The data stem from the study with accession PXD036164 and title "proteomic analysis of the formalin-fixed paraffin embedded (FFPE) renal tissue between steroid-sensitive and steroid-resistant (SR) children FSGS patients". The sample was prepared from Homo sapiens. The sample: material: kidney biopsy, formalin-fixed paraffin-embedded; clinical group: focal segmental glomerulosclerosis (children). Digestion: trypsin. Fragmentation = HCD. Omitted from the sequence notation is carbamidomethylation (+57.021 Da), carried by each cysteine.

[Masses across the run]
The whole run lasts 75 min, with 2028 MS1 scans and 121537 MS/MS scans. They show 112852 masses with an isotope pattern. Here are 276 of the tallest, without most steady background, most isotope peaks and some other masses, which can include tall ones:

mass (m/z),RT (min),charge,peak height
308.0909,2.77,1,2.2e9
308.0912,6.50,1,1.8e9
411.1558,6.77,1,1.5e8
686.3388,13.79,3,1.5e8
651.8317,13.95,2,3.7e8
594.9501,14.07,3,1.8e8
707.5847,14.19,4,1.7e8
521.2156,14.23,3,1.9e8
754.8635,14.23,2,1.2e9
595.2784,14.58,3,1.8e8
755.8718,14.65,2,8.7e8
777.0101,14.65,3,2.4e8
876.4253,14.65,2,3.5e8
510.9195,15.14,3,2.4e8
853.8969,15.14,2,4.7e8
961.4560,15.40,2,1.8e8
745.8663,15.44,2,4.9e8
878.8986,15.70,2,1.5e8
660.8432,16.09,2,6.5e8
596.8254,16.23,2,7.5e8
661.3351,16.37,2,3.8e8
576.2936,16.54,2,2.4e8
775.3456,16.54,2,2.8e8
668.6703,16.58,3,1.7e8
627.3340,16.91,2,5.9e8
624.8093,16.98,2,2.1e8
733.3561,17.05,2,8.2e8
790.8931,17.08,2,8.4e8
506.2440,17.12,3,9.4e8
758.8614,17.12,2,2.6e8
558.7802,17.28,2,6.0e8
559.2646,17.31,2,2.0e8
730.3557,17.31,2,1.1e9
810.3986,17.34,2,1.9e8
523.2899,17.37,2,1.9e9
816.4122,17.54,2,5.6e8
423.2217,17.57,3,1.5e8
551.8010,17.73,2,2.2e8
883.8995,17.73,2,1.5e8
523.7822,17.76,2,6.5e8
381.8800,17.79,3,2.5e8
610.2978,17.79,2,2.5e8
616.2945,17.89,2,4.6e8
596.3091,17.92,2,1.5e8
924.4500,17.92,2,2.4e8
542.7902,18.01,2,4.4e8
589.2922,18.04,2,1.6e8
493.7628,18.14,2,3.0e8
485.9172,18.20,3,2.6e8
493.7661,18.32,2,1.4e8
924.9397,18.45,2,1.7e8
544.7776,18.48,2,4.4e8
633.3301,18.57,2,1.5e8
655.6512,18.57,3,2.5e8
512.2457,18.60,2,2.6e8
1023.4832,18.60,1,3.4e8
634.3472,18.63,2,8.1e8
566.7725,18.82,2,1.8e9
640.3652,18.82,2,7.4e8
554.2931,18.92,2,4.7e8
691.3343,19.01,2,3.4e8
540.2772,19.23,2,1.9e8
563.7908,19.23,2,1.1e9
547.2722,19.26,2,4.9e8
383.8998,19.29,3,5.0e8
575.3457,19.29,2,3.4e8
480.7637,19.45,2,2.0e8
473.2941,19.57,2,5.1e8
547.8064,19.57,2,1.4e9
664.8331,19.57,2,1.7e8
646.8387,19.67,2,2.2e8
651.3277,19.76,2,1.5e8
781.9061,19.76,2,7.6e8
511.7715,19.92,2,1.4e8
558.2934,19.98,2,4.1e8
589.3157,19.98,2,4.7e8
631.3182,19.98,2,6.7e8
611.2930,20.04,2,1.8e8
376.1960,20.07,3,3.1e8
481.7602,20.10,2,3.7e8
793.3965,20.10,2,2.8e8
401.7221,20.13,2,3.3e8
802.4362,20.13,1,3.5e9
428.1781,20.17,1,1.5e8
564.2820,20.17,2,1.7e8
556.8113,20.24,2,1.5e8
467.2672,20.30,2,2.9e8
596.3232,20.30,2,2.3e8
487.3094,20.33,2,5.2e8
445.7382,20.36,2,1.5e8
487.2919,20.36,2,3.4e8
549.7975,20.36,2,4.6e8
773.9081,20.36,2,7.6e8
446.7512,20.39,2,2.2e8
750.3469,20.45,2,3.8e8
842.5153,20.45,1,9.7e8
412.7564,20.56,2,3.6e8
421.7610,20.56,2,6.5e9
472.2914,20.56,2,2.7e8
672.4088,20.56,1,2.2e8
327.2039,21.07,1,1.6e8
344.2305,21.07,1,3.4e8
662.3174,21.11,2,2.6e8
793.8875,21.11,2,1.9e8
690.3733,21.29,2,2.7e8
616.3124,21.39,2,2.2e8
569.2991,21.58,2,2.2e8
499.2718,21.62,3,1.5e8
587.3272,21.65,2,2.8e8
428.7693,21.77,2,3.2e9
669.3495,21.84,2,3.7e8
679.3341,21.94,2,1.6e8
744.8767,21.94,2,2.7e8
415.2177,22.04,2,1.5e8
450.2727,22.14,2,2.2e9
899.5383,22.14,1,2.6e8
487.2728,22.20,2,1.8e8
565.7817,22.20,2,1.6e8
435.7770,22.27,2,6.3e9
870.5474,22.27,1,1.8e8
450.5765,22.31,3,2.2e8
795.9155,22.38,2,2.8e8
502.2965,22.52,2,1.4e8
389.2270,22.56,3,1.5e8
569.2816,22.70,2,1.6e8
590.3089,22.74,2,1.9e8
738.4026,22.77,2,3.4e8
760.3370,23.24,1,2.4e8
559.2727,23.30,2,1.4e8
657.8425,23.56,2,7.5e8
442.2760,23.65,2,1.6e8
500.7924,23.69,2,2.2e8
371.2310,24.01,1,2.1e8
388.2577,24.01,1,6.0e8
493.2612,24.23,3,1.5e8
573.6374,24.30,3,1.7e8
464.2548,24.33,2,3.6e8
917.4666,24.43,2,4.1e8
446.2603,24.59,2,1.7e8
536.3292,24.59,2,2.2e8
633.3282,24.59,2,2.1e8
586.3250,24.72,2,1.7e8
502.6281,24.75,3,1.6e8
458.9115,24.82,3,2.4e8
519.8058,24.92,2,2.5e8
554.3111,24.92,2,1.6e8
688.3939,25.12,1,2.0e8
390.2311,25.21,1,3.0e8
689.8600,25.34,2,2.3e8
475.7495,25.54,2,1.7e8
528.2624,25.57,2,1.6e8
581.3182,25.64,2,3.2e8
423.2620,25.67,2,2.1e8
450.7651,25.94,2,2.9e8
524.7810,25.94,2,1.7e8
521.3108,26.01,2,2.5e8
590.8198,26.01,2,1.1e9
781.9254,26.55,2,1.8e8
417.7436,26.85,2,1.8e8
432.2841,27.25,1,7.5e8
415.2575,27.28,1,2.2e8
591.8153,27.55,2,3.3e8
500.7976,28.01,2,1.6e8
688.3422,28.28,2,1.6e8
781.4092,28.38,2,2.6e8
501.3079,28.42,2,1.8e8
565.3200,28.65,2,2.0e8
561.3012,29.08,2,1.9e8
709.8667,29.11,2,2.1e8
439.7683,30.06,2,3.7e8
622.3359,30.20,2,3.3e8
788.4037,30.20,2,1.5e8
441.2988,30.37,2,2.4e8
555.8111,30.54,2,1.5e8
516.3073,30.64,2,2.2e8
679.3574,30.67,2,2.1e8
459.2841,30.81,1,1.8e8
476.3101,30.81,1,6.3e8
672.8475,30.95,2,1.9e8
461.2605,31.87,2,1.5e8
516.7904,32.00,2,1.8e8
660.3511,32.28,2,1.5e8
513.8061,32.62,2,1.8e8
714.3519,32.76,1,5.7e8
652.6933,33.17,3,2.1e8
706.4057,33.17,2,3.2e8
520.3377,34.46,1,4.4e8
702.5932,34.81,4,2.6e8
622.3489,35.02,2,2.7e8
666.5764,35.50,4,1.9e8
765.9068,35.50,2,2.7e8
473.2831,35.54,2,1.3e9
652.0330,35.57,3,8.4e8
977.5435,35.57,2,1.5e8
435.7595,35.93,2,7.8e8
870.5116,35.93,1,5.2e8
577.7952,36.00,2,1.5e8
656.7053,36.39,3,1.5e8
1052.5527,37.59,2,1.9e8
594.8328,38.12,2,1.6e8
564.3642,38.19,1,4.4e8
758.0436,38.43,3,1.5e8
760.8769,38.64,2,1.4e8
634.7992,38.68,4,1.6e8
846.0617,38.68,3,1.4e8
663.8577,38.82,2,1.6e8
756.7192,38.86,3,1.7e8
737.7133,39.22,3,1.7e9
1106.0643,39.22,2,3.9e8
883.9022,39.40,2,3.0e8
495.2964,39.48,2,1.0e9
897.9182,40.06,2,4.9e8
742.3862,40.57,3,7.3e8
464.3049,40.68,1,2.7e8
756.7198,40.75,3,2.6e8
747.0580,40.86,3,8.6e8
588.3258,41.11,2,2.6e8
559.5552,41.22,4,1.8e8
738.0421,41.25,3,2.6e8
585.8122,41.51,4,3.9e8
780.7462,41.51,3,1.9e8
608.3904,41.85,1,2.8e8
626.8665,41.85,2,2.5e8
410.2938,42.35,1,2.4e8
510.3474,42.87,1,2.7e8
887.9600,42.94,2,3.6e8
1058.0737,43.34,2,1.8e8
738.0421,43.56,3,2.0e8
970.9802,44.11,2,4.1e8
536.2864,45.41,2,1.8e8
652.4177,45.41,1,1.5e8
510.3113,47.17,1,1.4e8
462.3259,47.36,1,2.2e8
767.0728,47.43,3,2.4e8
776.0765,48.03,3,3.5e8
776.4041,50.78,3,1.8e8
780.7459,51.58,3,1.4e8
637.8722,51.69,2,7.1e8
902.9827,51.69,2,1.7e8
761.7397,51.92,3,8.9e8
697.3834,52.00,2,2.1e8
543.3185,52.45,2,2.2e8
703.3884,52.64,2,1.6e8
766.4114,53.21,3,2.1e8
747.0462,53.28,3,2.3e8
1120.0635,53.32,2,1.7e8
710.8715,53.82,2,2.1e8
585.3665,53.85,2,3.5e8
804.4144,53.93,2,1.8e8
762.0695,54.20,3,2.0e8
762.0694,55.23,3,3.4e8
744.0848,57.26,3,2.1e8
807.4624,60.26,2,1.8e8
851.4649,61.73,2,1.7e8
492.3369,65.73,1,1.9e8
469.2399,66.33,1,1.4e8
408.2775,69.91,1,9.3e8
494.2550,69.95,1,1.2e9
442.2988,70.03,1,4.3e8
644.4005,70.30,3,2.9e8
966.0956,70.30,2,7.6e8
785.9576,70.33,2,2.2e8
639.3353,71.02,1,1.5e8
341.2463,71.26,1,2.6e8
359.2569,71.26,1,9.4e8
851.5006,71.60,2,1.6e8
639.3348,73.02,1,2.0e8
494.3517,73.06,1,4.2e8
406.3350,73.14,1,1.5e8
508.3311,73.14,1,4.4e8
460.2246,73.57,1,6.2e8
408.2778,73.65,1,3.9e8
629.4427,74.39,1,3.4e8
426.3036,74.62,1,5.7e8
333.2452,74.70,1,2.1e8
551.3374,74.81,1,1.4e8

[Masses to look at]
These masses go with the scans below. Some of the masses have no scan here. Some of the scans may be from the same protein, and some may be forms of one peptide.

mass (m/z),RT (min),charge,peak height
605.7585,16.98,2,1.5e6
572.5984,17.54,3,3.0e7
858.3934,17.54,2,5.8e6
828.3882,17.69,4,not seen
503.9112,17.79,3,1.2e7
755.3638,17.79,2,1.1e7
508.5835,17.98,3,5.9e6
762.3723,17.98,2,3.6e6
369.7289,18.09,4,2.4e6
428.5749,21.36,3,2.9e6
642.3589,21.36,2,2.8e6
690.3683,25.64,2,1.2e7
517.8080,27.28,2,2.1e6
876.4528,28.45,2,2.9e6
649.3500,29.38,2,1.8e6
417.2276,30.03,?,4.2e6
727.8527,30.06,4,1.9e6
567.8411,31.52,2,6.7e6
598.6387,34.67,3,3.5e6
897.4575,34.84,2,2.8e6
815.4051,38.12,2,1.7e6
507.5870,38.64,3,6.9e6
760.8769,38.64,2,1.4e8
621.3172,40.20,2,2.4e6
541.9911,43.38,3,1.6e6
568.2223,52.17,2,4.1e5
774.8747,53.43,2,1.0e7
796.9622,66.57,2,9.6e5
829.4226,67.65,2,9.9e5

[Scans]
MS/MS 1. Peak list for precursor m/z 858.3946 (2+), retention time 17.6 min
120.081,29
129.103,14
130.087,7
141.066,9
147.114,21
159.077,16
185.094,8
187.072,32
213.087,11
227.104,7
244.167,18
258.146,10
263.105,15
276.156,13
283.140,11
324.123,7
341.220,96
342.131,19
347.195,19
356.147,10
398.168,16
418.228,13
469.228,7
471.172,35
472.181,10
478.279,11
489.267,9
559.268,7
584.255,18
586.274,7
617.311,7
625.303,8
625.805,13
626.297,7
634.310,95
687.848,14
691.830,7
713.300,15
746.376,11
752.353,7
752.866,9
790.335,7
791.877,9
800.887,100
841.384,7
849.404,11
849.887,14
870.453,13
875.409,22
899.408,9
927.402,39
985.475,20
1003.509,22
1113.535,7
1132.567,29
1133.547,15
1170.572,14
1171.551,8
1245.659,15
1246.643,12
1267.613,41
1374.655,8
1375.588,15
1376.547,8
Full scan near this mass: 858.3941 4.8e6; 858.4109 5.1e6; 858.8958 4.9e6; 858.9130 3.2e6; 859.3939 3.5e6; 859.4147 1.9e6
First choice: GEFDPGQDTYQHPPK (0.99)
From: Aconitate hydratase, mitochondrial (ACO2, Q99798)
Peak labels:
y1	147.114
y2	244.167
y3	341.220
y4	478.279
y7	870.453
y8	985.475
y9	1113.535
y10	1170.572
y11	1267.613
y11(2+)	634.310
y12(2+)	691.830
b2	187.072
y1-H2O	129.103
y1-NH3	130.087
y11-H2O(2+)	625.303
y11-NH3(2+)	625.805
b7-H2O	713.300
a2	159.077
p-NH3(2+)	849.887
internal-DP-CO	185.094
internal-DP	213.087
internal-FD	263.105
internal-PGQ	283.140
internal-DPGQ	398.168
immonium F	120.081

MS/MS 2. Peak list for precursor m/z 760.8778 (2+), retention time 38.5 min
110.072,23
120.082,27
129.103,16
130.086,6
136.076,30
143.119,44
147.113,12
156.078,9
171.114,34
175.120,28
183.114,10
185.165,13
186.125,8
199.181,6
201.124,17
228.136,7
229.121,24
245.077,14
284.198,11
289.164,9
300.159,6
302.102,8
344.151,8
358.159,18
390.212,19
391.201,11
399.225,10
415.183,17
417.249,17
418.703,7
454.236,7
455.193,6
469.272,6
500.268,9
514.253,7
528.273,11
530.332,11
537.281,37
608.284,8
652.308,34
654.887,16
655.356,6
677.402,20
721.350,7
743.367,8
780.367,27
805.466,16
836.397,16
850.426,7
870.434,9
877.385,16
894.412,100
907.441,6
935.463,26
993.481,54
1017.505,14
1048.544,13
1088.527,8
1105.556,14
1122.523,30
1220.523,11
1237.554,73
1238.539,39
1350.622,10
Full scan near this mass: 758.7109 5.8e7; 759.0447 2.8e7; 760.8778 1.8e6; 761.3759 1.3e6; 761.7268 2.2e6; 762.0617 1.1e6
First choice: GLIDEVNQDFTNR (0.99)
From: Fibrinogen alpha chain (FGA, P02671)
Peak labels:
y1	175.120
y2	289.164
y3	390.212
y4	537.281
y5	652.308
y6	780.367
y7	894.412
y8	993.481
y9	1122.523
y10	1237.554
b2	171.114
b3	284.198
b4	399.225
b5	528.273
y7-NH3	877.385
y10-NH3	1220.523
a2	143.119
internal-ID-CO	201.124
internal-ID	229.121
internal-DE	245.077
immonium F	120.082

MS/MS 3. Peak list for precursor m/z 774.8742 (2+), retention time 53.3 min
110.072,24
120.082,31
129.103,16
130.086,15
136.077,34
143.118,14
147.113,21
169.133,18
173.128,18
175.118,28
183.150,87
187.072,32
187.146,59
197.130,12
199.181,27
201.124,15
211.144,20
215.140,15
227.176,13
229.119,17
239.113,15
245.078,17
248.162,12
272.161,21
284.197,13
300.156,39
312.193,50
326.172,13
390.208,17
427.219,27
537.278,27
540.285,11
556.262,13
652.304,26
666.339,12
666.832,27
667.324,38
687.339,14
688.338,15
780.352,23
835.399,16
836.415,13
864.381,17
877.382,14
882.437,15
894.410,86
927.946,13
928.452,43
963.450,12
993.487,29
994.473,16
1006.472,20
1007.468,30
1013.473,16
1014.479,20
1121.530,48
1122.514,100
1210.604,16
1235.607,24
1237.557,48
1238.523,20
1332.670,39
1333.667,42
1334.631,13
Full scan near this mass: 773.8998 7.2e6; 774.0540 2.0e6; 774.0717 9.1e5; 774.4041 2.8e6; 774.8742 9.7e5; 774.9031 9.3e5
Relative to scan 2, this peptide measures about 27.99 Da heavier. Shared peaks include scan 2's y3, y4, y5, y6, y7, y8, y9 and y10. Shifted by that mass: that scan's b3 to 312.193, b4 to 427.219, b5 to 556.262.
First choice: (fo)-GLIDEVNQDFTNR (0.90)
From: Fibrinogen alpha chain (FGA, P02671)
Peak labels:
y1	175.118
y3	390.208
y4	537.278
y5	652.304
y6	780.352
y7	894.410
y8	993.487
y9	1122.514
y10	1237.557
b3	312.193
b4	427.219
b5	556.262
y7-NH3	877.382
a3	284.197
immonium F	120.082

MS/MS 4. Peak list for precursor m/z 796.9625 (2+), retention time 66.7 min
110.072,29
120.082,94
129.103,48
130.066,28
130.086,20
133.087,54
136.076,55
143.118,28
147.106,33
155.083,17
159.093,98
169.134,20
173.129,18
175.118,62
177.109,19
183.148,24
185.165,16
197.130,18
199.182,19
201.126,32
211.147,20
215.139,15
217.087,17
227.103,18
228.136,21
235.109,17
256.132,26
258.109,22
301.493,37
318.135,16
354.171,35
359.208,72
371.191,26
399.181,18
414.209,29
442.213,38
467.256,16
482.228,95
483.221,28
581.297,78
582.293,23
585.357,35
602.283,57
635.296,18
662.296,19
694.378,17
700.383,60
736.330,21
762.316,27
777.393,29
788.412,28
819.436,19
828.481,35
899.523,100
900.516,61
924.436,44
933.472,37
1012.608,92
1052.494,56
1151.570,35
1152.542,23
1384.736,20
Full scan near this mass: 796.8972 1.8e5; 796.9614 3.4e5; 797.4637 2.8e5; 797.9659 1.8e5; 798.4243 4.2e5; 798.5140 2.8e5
First choice: (pyro)-QLEQVIAKDLLPSR (0.99)
From: Fibrinogen alpha chain (FGA, P02671)
Peak labels:
y1	175.118
y3	359.208
y7	828.481
y8	899.523
y9	1012.608
b3	354.171
b4	482.228
b5	581.297
b6	694.378
a2	197.130
internal-LEQ	371.191

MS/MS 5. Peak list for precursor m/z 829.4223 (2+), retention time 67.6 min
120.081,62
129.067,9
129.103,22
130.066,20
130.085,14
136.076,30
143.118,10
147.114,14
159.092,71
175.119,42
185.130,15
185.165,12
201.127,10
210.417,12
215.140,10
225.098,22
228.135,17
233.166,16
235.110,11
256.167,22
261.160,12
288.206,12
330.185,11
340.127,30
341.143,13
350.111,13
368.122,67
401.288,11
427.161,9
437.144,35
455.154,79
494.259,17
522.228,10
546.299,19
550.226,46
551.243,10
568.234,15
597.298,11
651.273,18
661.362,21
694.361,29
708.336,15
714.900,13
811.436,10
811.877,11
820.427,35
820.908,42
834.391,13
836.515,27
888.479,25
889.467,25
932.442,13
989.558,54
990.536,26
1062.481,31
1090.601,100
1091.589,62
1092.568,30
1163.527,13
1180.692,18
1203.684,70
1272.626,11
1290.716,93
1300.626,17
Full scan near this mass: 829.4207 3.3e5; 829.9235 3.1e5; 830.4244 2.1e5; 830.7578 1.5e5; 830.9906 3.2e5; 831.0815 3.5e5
First choice: (fo)-DSHSLTTNIMEILR (0.85)
From: Fibrinogen alpha chain (FGA, P02671)
Peak labels:
y1	175.119
y2	288.206
y3	401.288
y5	661.362
y8	989.558
y9	1090.601
y10	1203.684
y11	1290.716
b3	368.122
b4	455.154
b5	568.234
b3-H2O	350.111
b4-H2O	437.144
b5-H2O	550.226
b6-H2O	651.273
a3	340.127
a4	427.161
p-H2O(2+)	820.427
p-NH3(2+)	820.908
internal-LT	215.140
internal-SH	225.098
internal-NI	228.135

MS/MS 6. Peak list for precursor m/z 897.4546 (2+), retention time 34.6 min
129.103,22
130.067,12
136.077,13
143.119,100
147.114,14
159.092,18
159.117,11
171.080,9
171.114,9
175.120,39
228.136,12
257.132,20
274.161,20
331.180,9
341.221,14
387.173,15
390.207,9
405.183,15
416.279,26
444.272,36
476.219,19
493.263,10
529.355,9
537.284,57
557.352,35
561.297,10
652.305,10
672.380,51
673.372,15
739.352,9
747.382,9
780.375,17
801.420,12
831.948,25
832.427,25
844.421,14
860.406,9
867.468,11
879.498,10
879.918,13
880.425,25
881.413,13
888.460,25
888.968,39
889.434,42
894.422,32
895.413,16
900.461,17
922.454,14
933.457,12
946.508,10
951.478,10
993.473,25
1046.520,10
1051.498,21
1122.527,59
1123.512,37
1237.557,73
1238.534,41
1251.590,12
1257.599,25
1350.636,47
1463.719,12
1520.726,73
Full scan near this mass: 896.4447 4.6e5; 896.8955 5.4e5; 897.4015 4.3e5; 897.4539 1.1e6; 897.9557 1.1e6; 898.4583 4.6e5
Relative to scan 2, this peptide measures about 273.15 Da heavier. The peaks in common include that scan's y3, y4, y5, y6, y7, y8, y9 and y10. Shifted by that mass: scan 2's b2 to 444.272 (b4 here), b3 to 557.352 (b5 here), b4 to 672.380 (b6 here), b5 to 801.420 (b7 here).
First choice: MK(me)GLIDEVNQDFTNR (0.85)
From: Fibrinogen alpha chain (FGA, P02671)
Peak labels:
y1	175.120
y3	390.207
y4	537.284
y5	652.305
y6	780.375
y7	894.422
y8	993.473
y9	1122.527
y10	1237.557
y11	1350.636
y12	1463.719
y13	1520.726
b2	274.161
b3	331.180
b4	444.272
b5	557.352
b6	672.380
b7	801.420
b11	1257.599
b2-NH3	257.132
a5	529.355
p-H2O(2+)	888.460
internal-GL-CO	143.119
internal-GL	171.114
p-H2O(2+) isotope	888.968

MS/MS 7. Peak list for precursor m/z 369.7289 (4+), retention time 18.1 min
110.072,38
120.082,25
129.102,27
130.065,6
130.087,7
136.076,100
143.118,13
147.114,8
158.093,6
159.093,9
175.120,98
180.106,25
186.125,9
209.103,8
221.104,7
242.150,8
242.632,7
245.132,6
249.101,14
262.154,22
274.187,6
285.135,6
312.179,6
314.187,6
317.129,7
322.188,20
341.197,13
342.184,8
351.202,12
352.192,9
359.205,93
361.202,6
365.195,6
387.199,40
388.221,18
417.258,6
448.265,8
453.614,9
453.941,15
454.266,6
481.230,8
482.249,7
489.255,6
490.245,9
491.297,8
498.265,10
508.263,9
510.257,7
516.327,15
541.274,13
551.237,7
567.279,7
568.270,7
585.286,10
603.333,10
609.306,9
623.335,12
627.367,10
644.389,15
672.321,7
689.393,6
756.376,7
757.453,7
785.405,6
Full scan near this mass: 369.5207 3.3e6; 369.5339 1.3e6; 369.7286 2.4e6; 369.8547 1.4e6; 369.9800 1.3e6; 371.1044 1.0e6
First choice: VQHIQLLQKNVR (0.99)
From: Fibrinogen alpha chain (FGA, P02671)
Peak labels:
y1	175.120
y2	274.187
y4	516.327
y5	644.389
b3	365.195
y1-NH3	158.093
y5-NH3	627.367
y5-NH3(2+)	314.187
y8-NH3(2+)	491.297
immonium H	110.072

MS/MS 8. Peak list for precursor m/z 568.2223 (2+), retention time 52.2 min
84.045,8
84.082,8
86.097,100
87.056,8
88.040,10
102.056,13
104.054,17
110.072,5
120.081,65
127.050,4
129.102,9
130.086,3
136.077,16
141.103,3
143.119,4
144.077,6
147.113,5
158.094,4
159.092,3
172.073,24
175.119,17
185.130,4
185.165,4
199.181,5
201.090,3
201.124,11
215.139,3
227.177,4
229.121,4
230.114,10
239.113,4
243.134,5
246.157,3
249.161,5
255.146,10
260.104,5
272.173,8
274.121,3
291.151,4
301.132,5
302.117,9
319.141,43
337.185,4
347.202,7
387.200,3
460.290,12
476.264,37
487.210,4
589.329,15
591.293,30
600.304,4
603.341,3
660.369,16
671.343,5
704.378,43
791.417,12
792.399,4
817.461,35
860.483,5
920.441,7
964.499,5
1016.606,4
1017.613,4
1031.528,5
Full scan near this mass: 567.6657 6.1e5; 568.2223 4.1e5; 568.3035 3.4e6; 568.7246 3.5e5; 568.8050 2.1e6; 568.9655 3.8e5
First choice: no peptide assigned

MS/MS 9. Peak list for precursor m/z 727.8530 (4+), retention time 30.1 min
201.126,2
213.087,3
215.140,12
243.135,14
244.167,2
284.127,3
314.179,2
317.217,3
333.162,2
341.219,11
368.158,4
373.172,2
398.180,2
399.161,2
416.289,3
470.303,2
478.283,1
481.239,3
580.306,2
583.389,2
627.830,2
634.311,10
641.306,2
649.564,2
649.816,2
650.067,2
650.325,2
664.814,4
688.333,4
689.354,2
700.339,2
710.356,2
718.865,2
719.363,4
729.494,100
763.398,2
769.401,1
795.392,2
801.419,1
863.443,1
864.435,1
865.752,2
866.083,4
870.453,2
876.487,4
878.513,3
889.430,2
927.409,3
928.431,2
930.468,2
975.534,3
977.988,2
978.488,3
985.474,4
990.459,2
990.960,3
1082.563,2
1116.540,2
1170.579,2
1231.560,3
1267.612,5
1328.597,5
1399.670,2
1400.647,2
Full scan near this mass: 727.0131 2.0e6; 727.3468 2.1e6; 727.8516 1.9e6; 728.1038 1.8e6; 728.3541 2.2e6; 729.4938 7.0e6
First choice: unidentified

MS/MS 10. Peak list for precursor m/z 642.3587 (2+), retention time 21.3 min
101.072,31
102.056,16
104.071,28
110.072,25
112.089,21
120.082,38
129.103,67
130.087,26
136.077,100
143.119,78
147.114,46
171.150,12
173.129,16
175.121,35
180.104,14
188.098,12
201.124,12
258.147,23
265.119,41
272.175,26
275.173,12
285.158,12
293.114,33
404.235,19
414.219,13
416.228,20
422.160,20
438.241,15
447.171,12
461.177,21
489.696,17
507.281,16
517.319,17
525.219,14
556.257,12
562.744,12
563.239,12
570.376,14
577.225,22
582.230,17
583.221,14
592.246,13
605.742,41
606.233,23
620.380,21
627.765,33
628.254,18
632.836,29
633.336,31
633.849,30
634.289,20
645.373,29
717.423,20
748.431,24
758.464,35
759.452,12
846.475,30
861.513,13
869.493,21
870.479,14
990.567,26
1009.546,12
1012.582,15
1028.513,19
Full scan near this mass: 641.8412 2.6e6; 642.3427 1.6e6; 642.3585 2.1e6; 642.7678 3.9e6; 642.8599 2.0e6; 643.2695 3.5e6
First choice: LK(me)NSLFEYQK (0.85)
From: Fibrinogen alpha chain (FGA, P02671)
Peak labels:
y1	147.114
y2	275.173
y3	438.241
y6(2+)	414.219
y8	1028.513
b6	717.423
b7	846.475
b8	1009.546
y1-H2O	129.103
y1-NH3	130.087
y2-NH3	258.147
p-NH3(2+)	633.849
immonium Q	101.072
immonium E	102.056
immonium F	120.082
immonium Y	136.077

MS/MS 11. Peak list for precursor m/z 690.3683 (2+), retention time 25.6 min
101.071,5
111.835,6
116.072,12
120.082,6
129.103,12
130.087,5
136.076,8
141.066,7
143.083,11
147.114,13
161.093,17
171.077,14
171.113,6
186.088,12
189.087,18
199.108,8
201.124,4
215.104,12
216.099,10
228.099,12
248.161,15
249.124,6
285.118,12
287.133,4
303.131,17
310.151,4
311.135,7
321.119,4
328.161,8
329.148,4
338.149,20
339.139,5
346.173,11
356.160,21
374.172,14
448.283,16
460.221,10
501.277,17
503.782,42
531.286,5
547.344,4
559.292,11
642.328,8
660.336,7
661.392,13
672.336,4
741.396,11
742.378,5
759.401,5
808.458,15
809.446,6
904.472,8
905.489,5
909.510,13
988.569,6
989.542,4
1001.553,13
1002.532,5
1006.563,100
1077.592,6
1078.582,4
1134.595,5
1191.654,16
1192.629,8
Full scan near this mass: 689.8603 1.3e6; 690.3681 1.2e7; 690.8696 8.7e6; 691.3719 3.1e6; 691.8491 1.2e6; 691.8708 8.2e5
First choice: STGGAPTFNVTVTK (0.99)
From: Profilin-1 (PFN1, P07737)
Peak labels:
y1	147.114
y2	248.161
y4	448.283
y5	547.344
y6	661.392
y7	808.458
y8	909.510
y9	1006.563
y9(2+)	503.782
y10	1077.592
y11	1134.595
y12	1191.654
b2	189.087
b4	303.131
b5	374.172
y1-H2O	129.103
y1-NH3	130.087
y9-NH3	989.542
y11-NH3(2+)	559.292
b2-H2O	171.077
b3-H2O	228.099
b4-H2O	285.118
b5-H2O	356.160
a2	161.093
a5	346.173
internal-PT-CO	171.113
internal-GGA	186.088
internal-PT	199.108
internal-VT	201.124
internal-TGG	216.099
internal-TF	249.124
internal-PTFN	460.221
internal-PTFNVT	660.336
immonium F	120.082

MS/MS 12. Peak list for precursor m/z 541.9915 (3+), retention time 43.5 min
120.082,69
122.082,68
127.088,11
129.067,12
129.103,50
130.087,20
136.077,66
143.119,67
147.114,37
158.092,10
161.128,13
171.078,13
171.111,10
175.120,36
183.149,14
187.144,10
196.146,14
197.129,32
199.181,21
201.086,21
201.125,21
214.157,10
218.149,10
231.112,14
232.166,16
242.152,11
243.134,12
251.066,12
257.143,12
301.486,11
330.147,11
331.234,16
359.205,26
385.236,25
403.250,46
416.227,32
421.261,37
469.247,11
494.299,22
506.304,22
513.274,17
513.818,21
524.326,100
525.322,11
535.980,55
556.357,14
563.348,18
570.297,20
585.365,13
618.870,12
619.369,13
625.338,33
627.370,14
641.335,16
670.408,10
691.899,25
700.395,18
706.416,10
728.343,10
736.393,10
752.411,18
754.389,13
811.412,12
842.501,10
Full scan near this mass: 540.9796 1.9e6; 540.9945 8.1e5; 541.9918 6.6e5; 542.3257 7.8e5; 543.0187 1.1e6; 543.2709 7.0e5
First choice: QLEQVIAK(me)DLLPSR (0.90)
From: Fibrinogen alpha chain (FGA, P02671)
Peak labels:
y1	175.120
y3	359.205
y5	585.365
y6	700.395
y7	842.501
y9(2+)	513.818
y10(2+)	563.348
y11(2+)	627.370
y12(2+)	691.899
b2	242.152
y1-NH3	158.092
y11-NH3(2+)	618.870
a2	214.157
p-H2O(3+)	535.980
y11-NH3(2+) isotope	619.369

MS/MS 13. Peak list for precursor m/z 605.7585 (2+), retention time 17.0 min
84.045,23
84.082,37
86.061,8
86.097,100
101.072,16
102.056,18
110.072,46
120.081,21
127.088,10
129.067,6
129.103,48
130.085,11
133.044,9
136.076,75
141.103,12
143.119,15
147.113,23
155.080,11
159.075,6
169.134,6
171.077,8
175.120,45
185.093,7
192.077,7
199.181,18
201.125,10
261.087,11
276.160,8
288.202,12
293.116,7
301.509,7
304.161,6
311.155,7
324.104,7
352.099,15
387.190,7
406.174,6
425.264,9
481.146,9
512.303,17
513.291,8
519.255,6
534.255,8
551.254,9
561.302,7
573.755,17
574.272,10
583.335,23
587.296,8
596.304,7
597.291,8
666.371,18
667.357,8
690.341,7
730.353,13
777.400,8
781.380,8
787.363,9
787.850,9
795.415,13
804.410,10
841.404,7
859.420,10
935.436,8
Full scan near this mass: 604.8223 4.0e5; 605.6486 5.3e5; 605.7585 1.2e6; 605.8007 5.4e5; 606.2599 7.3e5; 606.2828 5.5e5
First choice: (fo)-CYEM(ox)ASHLR (0.85)
From: Profilin-1 (PFN1, P07737)
Peak labels:
y1	175.120
y2	288.202
y3	425.264
y4	512.303
y5	583.335
y6	730.353
y7	859.420
b2	352.099
b3	481.146
y6-CH4SO	666.371
y7-CH4SO	795.415
y7-H2O	841.404
a2	324.104
p-CH4SO(2+)	573.755
internal-YE	293.116
immonium E-H2O	84.045
immonium L/I	86.097
immonium E	102.056
immonium H	110.072
immonium C(cam)	133.044
immonium Y	136.076

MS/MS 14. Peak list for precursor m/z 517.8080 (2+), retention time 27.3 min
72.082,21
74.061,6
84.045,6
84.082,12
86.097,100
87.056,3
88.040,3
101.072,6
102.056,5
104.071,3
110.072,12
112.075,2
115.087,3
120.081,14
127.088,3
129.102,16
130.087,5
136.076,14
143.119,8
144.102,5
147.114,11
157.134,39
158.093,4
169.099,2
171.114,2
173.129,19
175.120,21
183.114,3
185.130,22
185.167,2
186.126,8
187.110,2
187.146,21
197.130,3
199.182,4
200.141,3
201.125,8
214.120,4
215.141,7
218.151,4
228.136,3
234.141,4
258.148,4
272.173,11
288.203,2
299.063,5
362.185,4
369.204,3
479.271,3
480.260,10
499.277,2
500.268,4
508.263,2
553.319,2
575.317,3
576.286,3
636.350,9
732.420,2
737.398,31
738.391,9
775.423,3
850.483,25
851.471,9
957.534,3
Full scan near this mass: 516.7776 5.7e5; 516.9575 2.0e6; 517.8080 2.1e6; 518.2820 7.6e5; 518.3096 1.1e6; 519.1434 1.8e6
First choice: AIITK(fo)SFAR (0.90)
From: Aconitate hydratase, mitochondrial (ACO2, Q99798)
Peak labels:
y1	175.120
y4	480.260
y5	636.350
y6	737.398
y6(2+)	369.204
y7	850.483
b2	185.130
y1-NH3	158.093
a2	157.134
internal-IT-CO	187.146
internal-IT-H2O	197.130
internal-IT	215.141
internal-TK(fo)	258.148
immonium T	74.061
immonium L/I	86.097
immonium F	120.081

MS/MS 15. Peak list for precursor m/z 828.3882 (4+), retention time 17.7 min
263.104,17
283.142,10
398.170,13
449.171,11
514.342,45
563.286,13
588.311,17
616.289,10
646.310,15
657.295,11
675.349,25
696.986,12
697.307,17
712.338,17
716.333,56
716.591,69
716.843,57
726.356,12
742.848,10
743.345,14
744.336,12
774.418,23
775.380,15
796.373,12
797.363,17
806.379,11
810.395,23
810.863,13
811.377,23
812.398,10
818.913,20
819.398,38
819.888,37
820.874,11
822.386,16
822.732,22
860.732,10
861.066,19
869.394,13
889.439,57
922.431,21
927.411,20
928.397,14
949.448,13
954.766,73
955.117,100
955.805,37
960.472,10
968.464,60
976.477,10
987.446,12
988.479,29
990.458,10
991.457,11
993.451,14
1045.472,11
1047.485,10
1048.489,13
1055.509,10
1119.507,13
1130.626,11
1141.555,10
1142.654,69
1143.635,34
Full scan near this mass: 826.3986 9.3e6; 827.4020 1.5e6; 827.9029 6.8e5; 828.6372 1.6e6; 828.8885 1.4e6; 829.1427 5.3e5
First choice: GEFDPGQDTYQHPPK(me)DSSGQHVDVSPTSQR (0.30) / GEFDPGQDTYQHPPKD(me)SSGQHVDVSPTSQR (0.05)
Same sequence; the site is what is uncertain.
From: Aconitate hydratase, mitochondrial (ACO2, Q99798), if the peptide is right
Peak labels for the first candidate:
y5	588.311
y6	675.349
y7	774.418
y8	889.439
y10(2+)	563.286
y14(2+)	742.848
y18(2+)	968.464
y22(3+)	822.386
y23(3+)	860.732
y25(3+)	922.431
y26(3+)	954.766
b4	449.171
y14(2+) isotope	743.345
y23(3+) isotope	861.066

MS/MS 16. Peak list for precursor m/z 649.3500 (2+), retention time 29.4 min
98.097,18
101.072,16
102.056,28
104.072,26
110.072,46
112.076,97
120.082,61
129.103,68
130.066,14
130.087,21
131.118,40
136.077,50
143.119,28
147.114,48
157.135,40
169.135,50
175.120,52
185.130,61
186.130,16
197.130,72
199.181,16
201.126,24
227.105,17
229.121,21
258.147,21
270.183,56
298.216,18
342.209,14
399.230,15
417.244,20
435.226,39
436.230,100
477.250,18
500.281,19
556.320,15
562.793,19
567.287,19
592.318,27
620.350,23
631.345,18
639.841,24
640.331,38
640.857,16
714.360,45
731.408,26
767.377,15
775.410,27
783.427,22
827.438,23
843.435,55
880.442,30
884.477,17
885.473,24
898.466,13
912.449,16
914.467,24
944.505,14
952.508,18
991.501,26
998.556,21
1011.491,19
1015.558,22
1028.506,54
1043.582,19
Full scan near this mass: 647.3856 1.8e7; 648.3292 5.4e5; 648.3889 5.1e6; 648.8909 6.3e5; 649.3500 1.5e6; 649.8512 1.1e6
Compared with scan 10, the neutral mass is about 13.98 Da heavier. Shared peaks include that scan's y1 and y8. Moved by the same mass: scan 10's b6 to 731.408.
First choice: LK(fo)NSLFEYQK (0.85) / (fo)-LKNSLFEYQK (0.05)
Same sequence; the site is what is uncertain.
From: Fibrinogen alpha chain (FGA, P02671)
Peak labels for the first candidate:
y1	147.114
y4	567.287
y5	714.360
y6	827.438
y7	914.467
y8	1028.506
b2	270.183
b6	731.408
y1-H2O	129.103
y1-NH3	130.087
y2-NH3	258.147
y8-NH3	1011.491
b7-NH3	843.435
p-H2O(2+)	640.331
immonium Q	101.072
immonium E	102.056
immonium F	120.082
immonium Y	136.077

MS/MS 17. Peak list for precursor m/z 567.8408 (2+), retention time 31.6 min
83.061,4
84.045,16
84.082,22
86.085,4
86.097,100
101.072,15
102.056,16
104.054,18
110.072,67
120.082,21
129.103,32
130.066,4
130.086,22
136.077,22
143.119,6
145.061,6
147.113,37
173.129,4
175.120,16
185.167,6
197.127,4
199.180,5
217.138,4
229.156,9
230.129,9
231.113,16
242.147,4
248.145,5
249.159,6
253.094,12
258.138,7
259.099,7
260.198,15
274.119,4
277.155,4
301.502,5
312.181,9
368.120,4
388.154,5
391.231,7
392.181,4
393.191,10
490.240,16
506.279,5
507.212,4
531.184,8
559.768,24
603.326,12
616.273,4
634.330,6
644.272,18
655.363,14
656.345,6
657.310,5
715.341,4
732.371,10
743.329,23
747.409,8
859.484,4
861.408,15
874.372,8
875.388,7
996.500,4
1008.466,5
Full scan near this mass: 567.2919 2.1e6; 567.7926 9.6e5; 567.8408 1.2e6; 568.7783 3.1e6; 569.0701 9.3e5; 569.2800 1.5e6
First choice: (fo)-VQHIQLLQK (0.30)
From: Fibrinogen alpha chain (FGA, P02671), if the peptide is right
Peak labels:
y1	147.113
b3	393.191
b4	506.279
b5	634.330
b6	747.409
y1-H2O	129.103
y1-NH3	130.086
immonium Q-NH3	84.045
immonium K-NH3	84.082
immonium L/I	86.097
immonium Q	101.072
immonium H	110.072

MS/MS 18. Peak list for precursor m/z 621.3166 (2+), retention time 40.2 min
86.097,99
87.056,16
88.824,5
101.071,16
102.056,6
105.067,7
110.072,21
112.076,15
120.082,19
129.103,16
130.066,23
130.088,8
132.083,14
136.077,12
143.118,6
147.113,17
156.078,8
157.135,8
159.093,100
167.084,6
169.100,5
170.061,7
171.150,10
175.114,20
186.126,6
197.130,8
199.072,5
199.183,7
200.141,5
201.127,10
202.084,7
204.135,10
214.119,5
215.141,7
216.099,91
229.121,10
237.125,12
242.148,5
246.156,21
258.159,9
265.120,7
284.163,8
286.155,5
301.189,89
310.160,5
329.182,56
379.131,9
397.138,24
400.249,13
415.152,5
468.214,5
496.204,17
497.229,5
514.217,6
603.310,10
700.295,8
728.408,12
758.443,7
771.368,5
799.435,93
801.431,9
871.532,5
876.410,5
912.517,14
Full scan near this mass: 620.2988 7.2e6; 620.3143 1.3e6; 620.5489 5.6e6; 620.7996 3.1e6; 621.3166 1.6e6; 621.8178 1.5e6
First choice: (fo)-DSPSVWAAVPGK (0.85)
From: Profilin-1 (PFN1, P07737)
Peak labels:
y1	147.113
y2	204.135
y3	301.189
y7	728.408
b4	415.152
b5	514.217
b6	700.295
y1-H2O	129.103
y1-NH3	130.088
y2-H2O	186.126
y3-NH3	284.163
b4-H2O	397.138
b5-H2O	496.204
internal-AAV	242.148
immonium W	159.093

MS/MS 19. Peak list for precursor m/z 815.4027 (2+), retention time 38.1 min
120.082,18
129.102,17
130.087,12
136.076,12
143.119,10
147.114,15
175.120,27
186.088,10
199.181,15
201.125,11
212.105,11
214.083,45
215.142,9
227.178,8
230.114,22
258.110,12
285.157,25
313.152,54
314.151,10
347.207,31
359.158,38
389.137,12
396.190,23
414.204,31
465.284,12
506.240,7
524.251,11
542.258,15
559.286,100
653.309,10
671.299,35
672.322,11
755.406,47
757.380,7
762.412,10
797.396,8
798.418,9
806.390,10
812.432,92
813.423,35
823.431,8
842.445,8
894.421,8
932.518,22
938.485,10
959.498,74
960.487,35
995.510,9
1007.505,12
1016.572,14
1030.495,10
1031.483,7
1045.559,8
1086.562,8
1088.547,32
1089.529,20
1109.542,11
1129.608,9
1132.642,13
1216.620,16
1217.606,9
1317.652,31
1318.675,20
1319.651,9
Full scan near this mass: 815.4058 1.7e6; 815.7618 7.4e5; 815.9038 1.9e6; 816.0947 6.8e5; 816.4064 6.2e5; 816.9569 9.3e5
First choice: (fo)-NAVTQEFGPVPDTAR (0.90)
From: Aconitate hydratase, mitochondrial (ACO2, Q99798)
Peak labels:
y1	175.120
y3	347.207
y5	559.286
y7	755.406
y8	812.432
y9	959.498
y10	1088.547
y12	1317.652
b2	214.083
b3	313.152
b4	414.204
b5	542.258
b6	671.299
b4-H2O	396.190
b5-H2O	524.251
a2	186.088
a3	285.157
p-H2O(2+)	806.390
internal-VT	201.125
internal-TQ-H2O	212.105
internal-TQ	230.114
internal-QE	258.110
internal-TQE	359.158
immonium F	120.082

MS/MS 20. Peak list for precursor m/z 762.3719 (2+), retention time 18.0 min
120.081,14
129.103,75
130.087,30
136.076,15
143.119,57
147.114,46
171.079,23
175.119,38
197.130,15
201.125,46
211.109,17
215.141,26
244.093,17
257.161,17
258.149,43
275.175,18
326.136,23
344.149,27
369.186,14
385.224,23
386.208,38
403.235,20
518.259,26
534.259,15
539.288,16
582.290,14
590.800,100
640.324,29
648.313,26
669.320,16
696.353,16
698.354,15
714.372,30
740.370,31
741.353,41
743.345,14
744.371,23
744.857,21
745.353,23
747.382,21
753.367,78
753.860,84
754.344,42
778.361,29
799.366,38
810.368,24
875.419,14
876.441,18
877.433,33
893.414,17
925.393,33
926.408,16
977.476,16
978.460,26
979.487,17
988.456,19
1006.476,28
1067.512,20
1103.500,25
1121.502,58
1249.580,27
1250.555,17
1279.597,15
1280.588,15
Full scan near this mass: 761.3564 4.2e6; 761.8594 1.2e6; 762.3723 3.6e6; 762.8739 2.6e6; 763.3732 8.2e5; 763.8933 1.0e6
First choice: EVDLK(me)DYEDQQK (0.90)
From: Fibrinogen alpha chain (FGA, P02671)
Peak labels:
y1	147.114
y2	275.175
y3	403.235
y4	518.259
y6	810.368
y7	925.393
y8	1067.512
y8(2+)	534.259
y9(2+)	590.800
y10(2+)	648.313
b3	344.149
b6	714.372
b7	877.433
b8	1006.476
b9	1121.502
b10	1249.580
y1-H2O	129.103
y1-NH3	130.087
y2-H2O	257.161
y2-NH3	258.149
y3-H2O	385.224
y3-NH3	386.208
y9-NH3(2+)	582.290
b2-H2O	211.109
b3-H2O	326.136
b6-H2O	696.353
b8-H2O	988.456
b9-H2O	1103.500
a2	201.125
p-H2O(2+)	753.367
p-NH3(2+)	753.860
internal-DQ	244.093
immonium Y	136.076

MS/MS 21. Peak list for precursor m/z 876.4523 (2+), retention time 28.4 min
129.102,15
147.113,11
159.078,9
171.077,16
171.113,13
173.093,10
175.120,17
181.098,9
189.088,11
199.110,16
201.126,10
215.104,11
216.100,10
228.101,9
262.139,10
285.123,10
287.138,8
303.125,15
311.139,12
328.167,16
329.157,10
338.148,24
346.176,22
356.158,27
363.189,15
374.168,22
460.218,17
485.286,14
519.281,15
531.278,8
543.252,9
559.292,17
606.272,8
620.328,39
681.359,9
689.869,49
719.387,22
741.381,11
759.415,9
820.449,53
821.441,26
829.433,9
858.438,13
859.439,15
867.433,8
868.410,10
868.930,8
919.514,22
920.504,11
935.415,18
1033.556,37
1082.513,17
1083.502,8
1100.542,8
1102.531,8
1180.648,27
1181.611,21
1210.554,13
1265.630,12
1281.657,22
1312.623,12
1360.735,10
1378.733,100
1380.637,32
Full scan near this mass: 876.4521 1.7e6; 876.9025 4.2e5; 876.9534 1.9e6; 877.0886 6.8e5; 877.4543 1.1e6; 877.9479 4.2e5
Against scan 11, this peptide measures about 372.17 Da heavier. The peaks in common include scan 11's b2, b5 and y1. Shifted by that mass: scan 11's y2 to 620.328 (y5 here), y4 to 820.449 (y7 here), y5 to 919.514 (y8 here), y6 to 1033.556 (y9 here), y9 to 1378.733 (y12 here).
First choice: STGGAPTFNVTVTK(fo)TDK (0.90)
From: Profilin-1 (PFN1, P07737)
Peak labels:
y1	147.113
y2	262.139
y3	363.189
y4	519.281
y5	620.328
y6	719.387
y7	820.449
y8	919.514
y9	1033.556
y12	1378.733
y12(2+)	689.869
b2	189.088
b5	374.168
y1-H2O	129.102
y12-NH3(2+)	681.359
b2-H2O	171.077
b3-H2O	228.101
b4-H2O	285.123
b5-H2O	356.158
a5	346.176
p-H2O(2+)	867.433
internal-TG	159.078
internal-PT-CO	171.113
internal-PT-H2O	181.098
internal-PT	199.110
internal-VT	201.126
internal-TGG	216.100
internal-TGGA	287.138
internal-PTFN	460.218
internal-PTFNV	559.292

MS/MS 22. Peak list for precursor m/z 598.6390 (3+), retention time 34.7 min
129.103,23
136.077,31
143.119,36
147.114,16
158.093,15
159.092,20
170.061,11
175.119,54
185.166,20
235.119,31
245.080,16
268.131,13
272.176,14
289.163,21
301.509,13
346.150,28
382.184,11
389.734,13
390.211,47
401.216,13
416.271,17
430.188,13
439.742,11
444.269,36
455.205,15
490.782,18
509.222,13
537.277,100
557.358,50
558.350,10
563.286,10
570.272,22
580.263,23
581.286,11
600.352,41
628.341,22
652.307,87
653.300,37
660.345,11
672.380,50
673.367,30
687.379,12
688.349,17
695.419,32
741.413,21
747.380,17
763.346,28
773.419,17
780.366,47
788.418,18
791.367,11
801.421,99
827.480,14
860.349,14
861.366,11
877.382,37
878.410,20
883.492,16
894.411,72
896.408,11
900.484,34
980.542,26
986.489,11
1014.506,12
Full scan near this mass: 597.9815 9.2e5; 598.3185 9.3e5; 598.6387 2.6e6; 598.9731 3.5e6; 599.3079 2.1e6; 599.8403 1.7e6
The same neutral mass as scan 6, at another charge and at about the same time. The peaks in common include scan 6's b6, b7, y1, y3, y4, y5, y6 and y7.
First choice: MK(me)GLIDEVNQDFTNR (0.80)
From: Fibrinogen alpha chain (FGA, P02671), if the peptide is right
Peak labels:
y1	175.119
y2	289.163
y3	390.211
y4	537.277
y5	652.307
y6	780.366
y7	894.411
b4	444.269
b5	557.358
b6	672.380
b7	801.421
b7(2+)	401.216
b8	900.484
y1-NH3	158.093
y6-NH3	763.346
y7-NH3	877.382
b10-NH3(2+)	563.286
a4	416.271
internal-DE	245.080

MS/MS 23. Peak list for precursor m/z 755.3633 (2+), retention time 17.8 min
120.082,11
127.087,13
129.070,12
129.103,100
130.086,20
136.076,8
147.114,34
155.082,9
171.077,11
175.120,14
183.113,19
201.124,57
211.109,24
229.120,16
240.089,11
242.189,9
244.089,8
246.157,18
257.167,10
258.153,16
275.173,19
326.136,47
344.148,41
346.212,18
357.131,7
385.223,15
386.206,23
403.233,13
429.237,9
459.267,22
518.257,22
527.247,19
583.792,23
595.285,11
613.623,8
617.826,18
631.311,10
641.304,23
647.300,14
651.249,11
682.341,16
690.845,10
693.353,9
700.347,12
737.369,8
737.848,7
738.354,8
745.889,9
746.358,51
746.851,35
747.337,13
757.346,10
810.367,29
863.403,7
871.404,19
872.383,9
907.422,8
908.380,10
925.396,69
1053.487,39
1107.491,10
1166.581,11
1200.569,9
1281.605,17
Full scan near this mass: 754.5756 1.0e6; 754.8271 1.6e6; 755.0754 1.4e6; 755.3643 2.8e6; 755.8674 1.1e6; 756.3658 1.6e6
Compared with scan 20, the neutral mass is about 14.02 Da lighter. Shared peaks include scan 20's b3, y1, y2, y3, y4, y6 and y7. Shifted by that mass, divided by the ion's charge: scan 20's b6 to 700.347, b9 to 1107.491, y8 to 1053.487, y8(2+) to 527.247, y9(2+) to 583.792.
First choice: EVDLKDYEDQQK (0.99)
From: Fibrinogen alpha chain (FGA, P02671)
Peak labels:
y1	147.114
y2	275.173
y3	403.233
y4	518.257
y5	647.300
y6	810.367
y7	925.396
y8	1053.487
y8(2+)	527.247
y9	1166.581
y9(2+)	583.792
y10	1281.605
y10(2+)	641.304
y11(2+)	690.845
b2	229.120
b3	344.148
b6	700.347
b9	1107.491
y1-H2O	129.103
y1-NH3	130.086
y3-H2O	385.223
y3-NH3	386.206
y7-NH3	908.380
b2-H2O	211.109
b3-H2O	326.136
b6-H2O	682.341
a2	201.124
p-H2O(2+)	746.358
p-NH3(2+)	746.851
internal-LK	242.189
immonium Y	136.076

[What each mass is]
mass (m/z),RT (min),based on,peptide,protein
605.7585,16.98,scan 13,(fo)-CYEM(ox)ASHLR,PFN1
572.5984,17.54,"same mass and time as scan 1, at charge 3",GEFDPGQDTYQHPPK,ACO2
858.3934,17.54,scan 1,GEFDPGQDTYQHPPK,ACO2
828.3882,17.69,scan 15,GEFDPGQDTYQHPPK(me)DSSGQHVDVSPTSQR (only a guess),"ACO2, if the peptide is right"
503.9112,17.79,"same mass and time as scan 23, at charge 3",EVDLKDYEDQQK,FGA
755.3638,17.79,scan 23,EVDLKDYEDQQK,FGA
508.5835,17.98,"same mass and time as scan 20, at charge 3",EVDLK(me)DYEDQQK,FGA
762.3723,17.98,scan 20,EVDLK(me)DYEDQQK,FGA
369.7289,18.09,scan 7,VQHIQLLQKNVR,FGA
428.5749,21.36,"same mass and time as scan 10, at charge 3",LK(me)NSLFEYQK,FGA
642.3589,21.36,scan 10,LK(me)NSLFEYQK,FGA
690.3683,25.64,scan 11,STGGAPTFNVTVTK,PFN1
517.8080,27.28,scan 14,AIITK(fo)SFAR,ACO2
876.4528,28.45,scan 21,STGGAPTFNVTVTK(fo)TDK,PFN1
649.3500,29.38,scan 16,LK(fo)NSLFEYQK (site uncertain),FGA
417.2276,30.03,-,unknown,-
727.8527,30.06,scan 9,unknown,-
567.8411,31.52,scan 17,(fo)-VQHIQLLQK (only a guess),"FGA, if the peptide is right"
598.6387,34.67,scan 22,MK(me)GLIDEVNQDFTNR (uncertain),"FGA, if the peptide is right"
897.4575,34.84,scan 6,MK(me)GLIDEVNQDFTNR,FGA
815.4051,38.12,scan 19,(fo)-NAVTQEFGPVPDTAR,ACO2
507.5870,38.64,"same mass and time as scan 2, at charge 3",GLIDEVNQDFTNR,FGA
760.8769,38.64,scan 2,GLIDEVNQDFTNR,FGA
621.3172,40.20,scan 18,(fo)-DSPSVWAAVPGK,PFN1
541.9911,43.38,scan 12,QLEQVIAK(me)DLLPSR,FGA
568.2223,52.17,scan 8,unknown,-
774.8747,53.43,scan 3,(fo)-GLIDEVNQDFTNR,FGA
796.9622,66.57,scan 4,(pyro)-QLEQVIAKDLLPSR,FGA
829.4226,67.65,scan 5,(fo)-DSHSLTTNIMEILR,FGA

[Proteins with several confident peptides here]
- Scans 1, 14 and 19: 3 peptides of Aconitate hydratase, mitochondrial (ACO2, Q99798). These scans cover residues 535-549, 634-648 and 685-693 of its 780 residues. Scan 15 may belong here too.
- Scans 2, 3, 4, 5, 6, 7, 10, 12, 16, 20 and 23: 7 peptides of Fibrinogen alpha chain (FGA, P02671). These scans cover residues 70-84, 88-97, 101-114, 149-160 and 191-216 of its 866 residues. Scans 17 and 22 may belong here too.
- Scans 11, 13, 18 and 21: 4 peptides of Profilin-1 (PFN1, P07737). These scans cover residues 27-38, 92-108 and 128-136 of its 140 residues.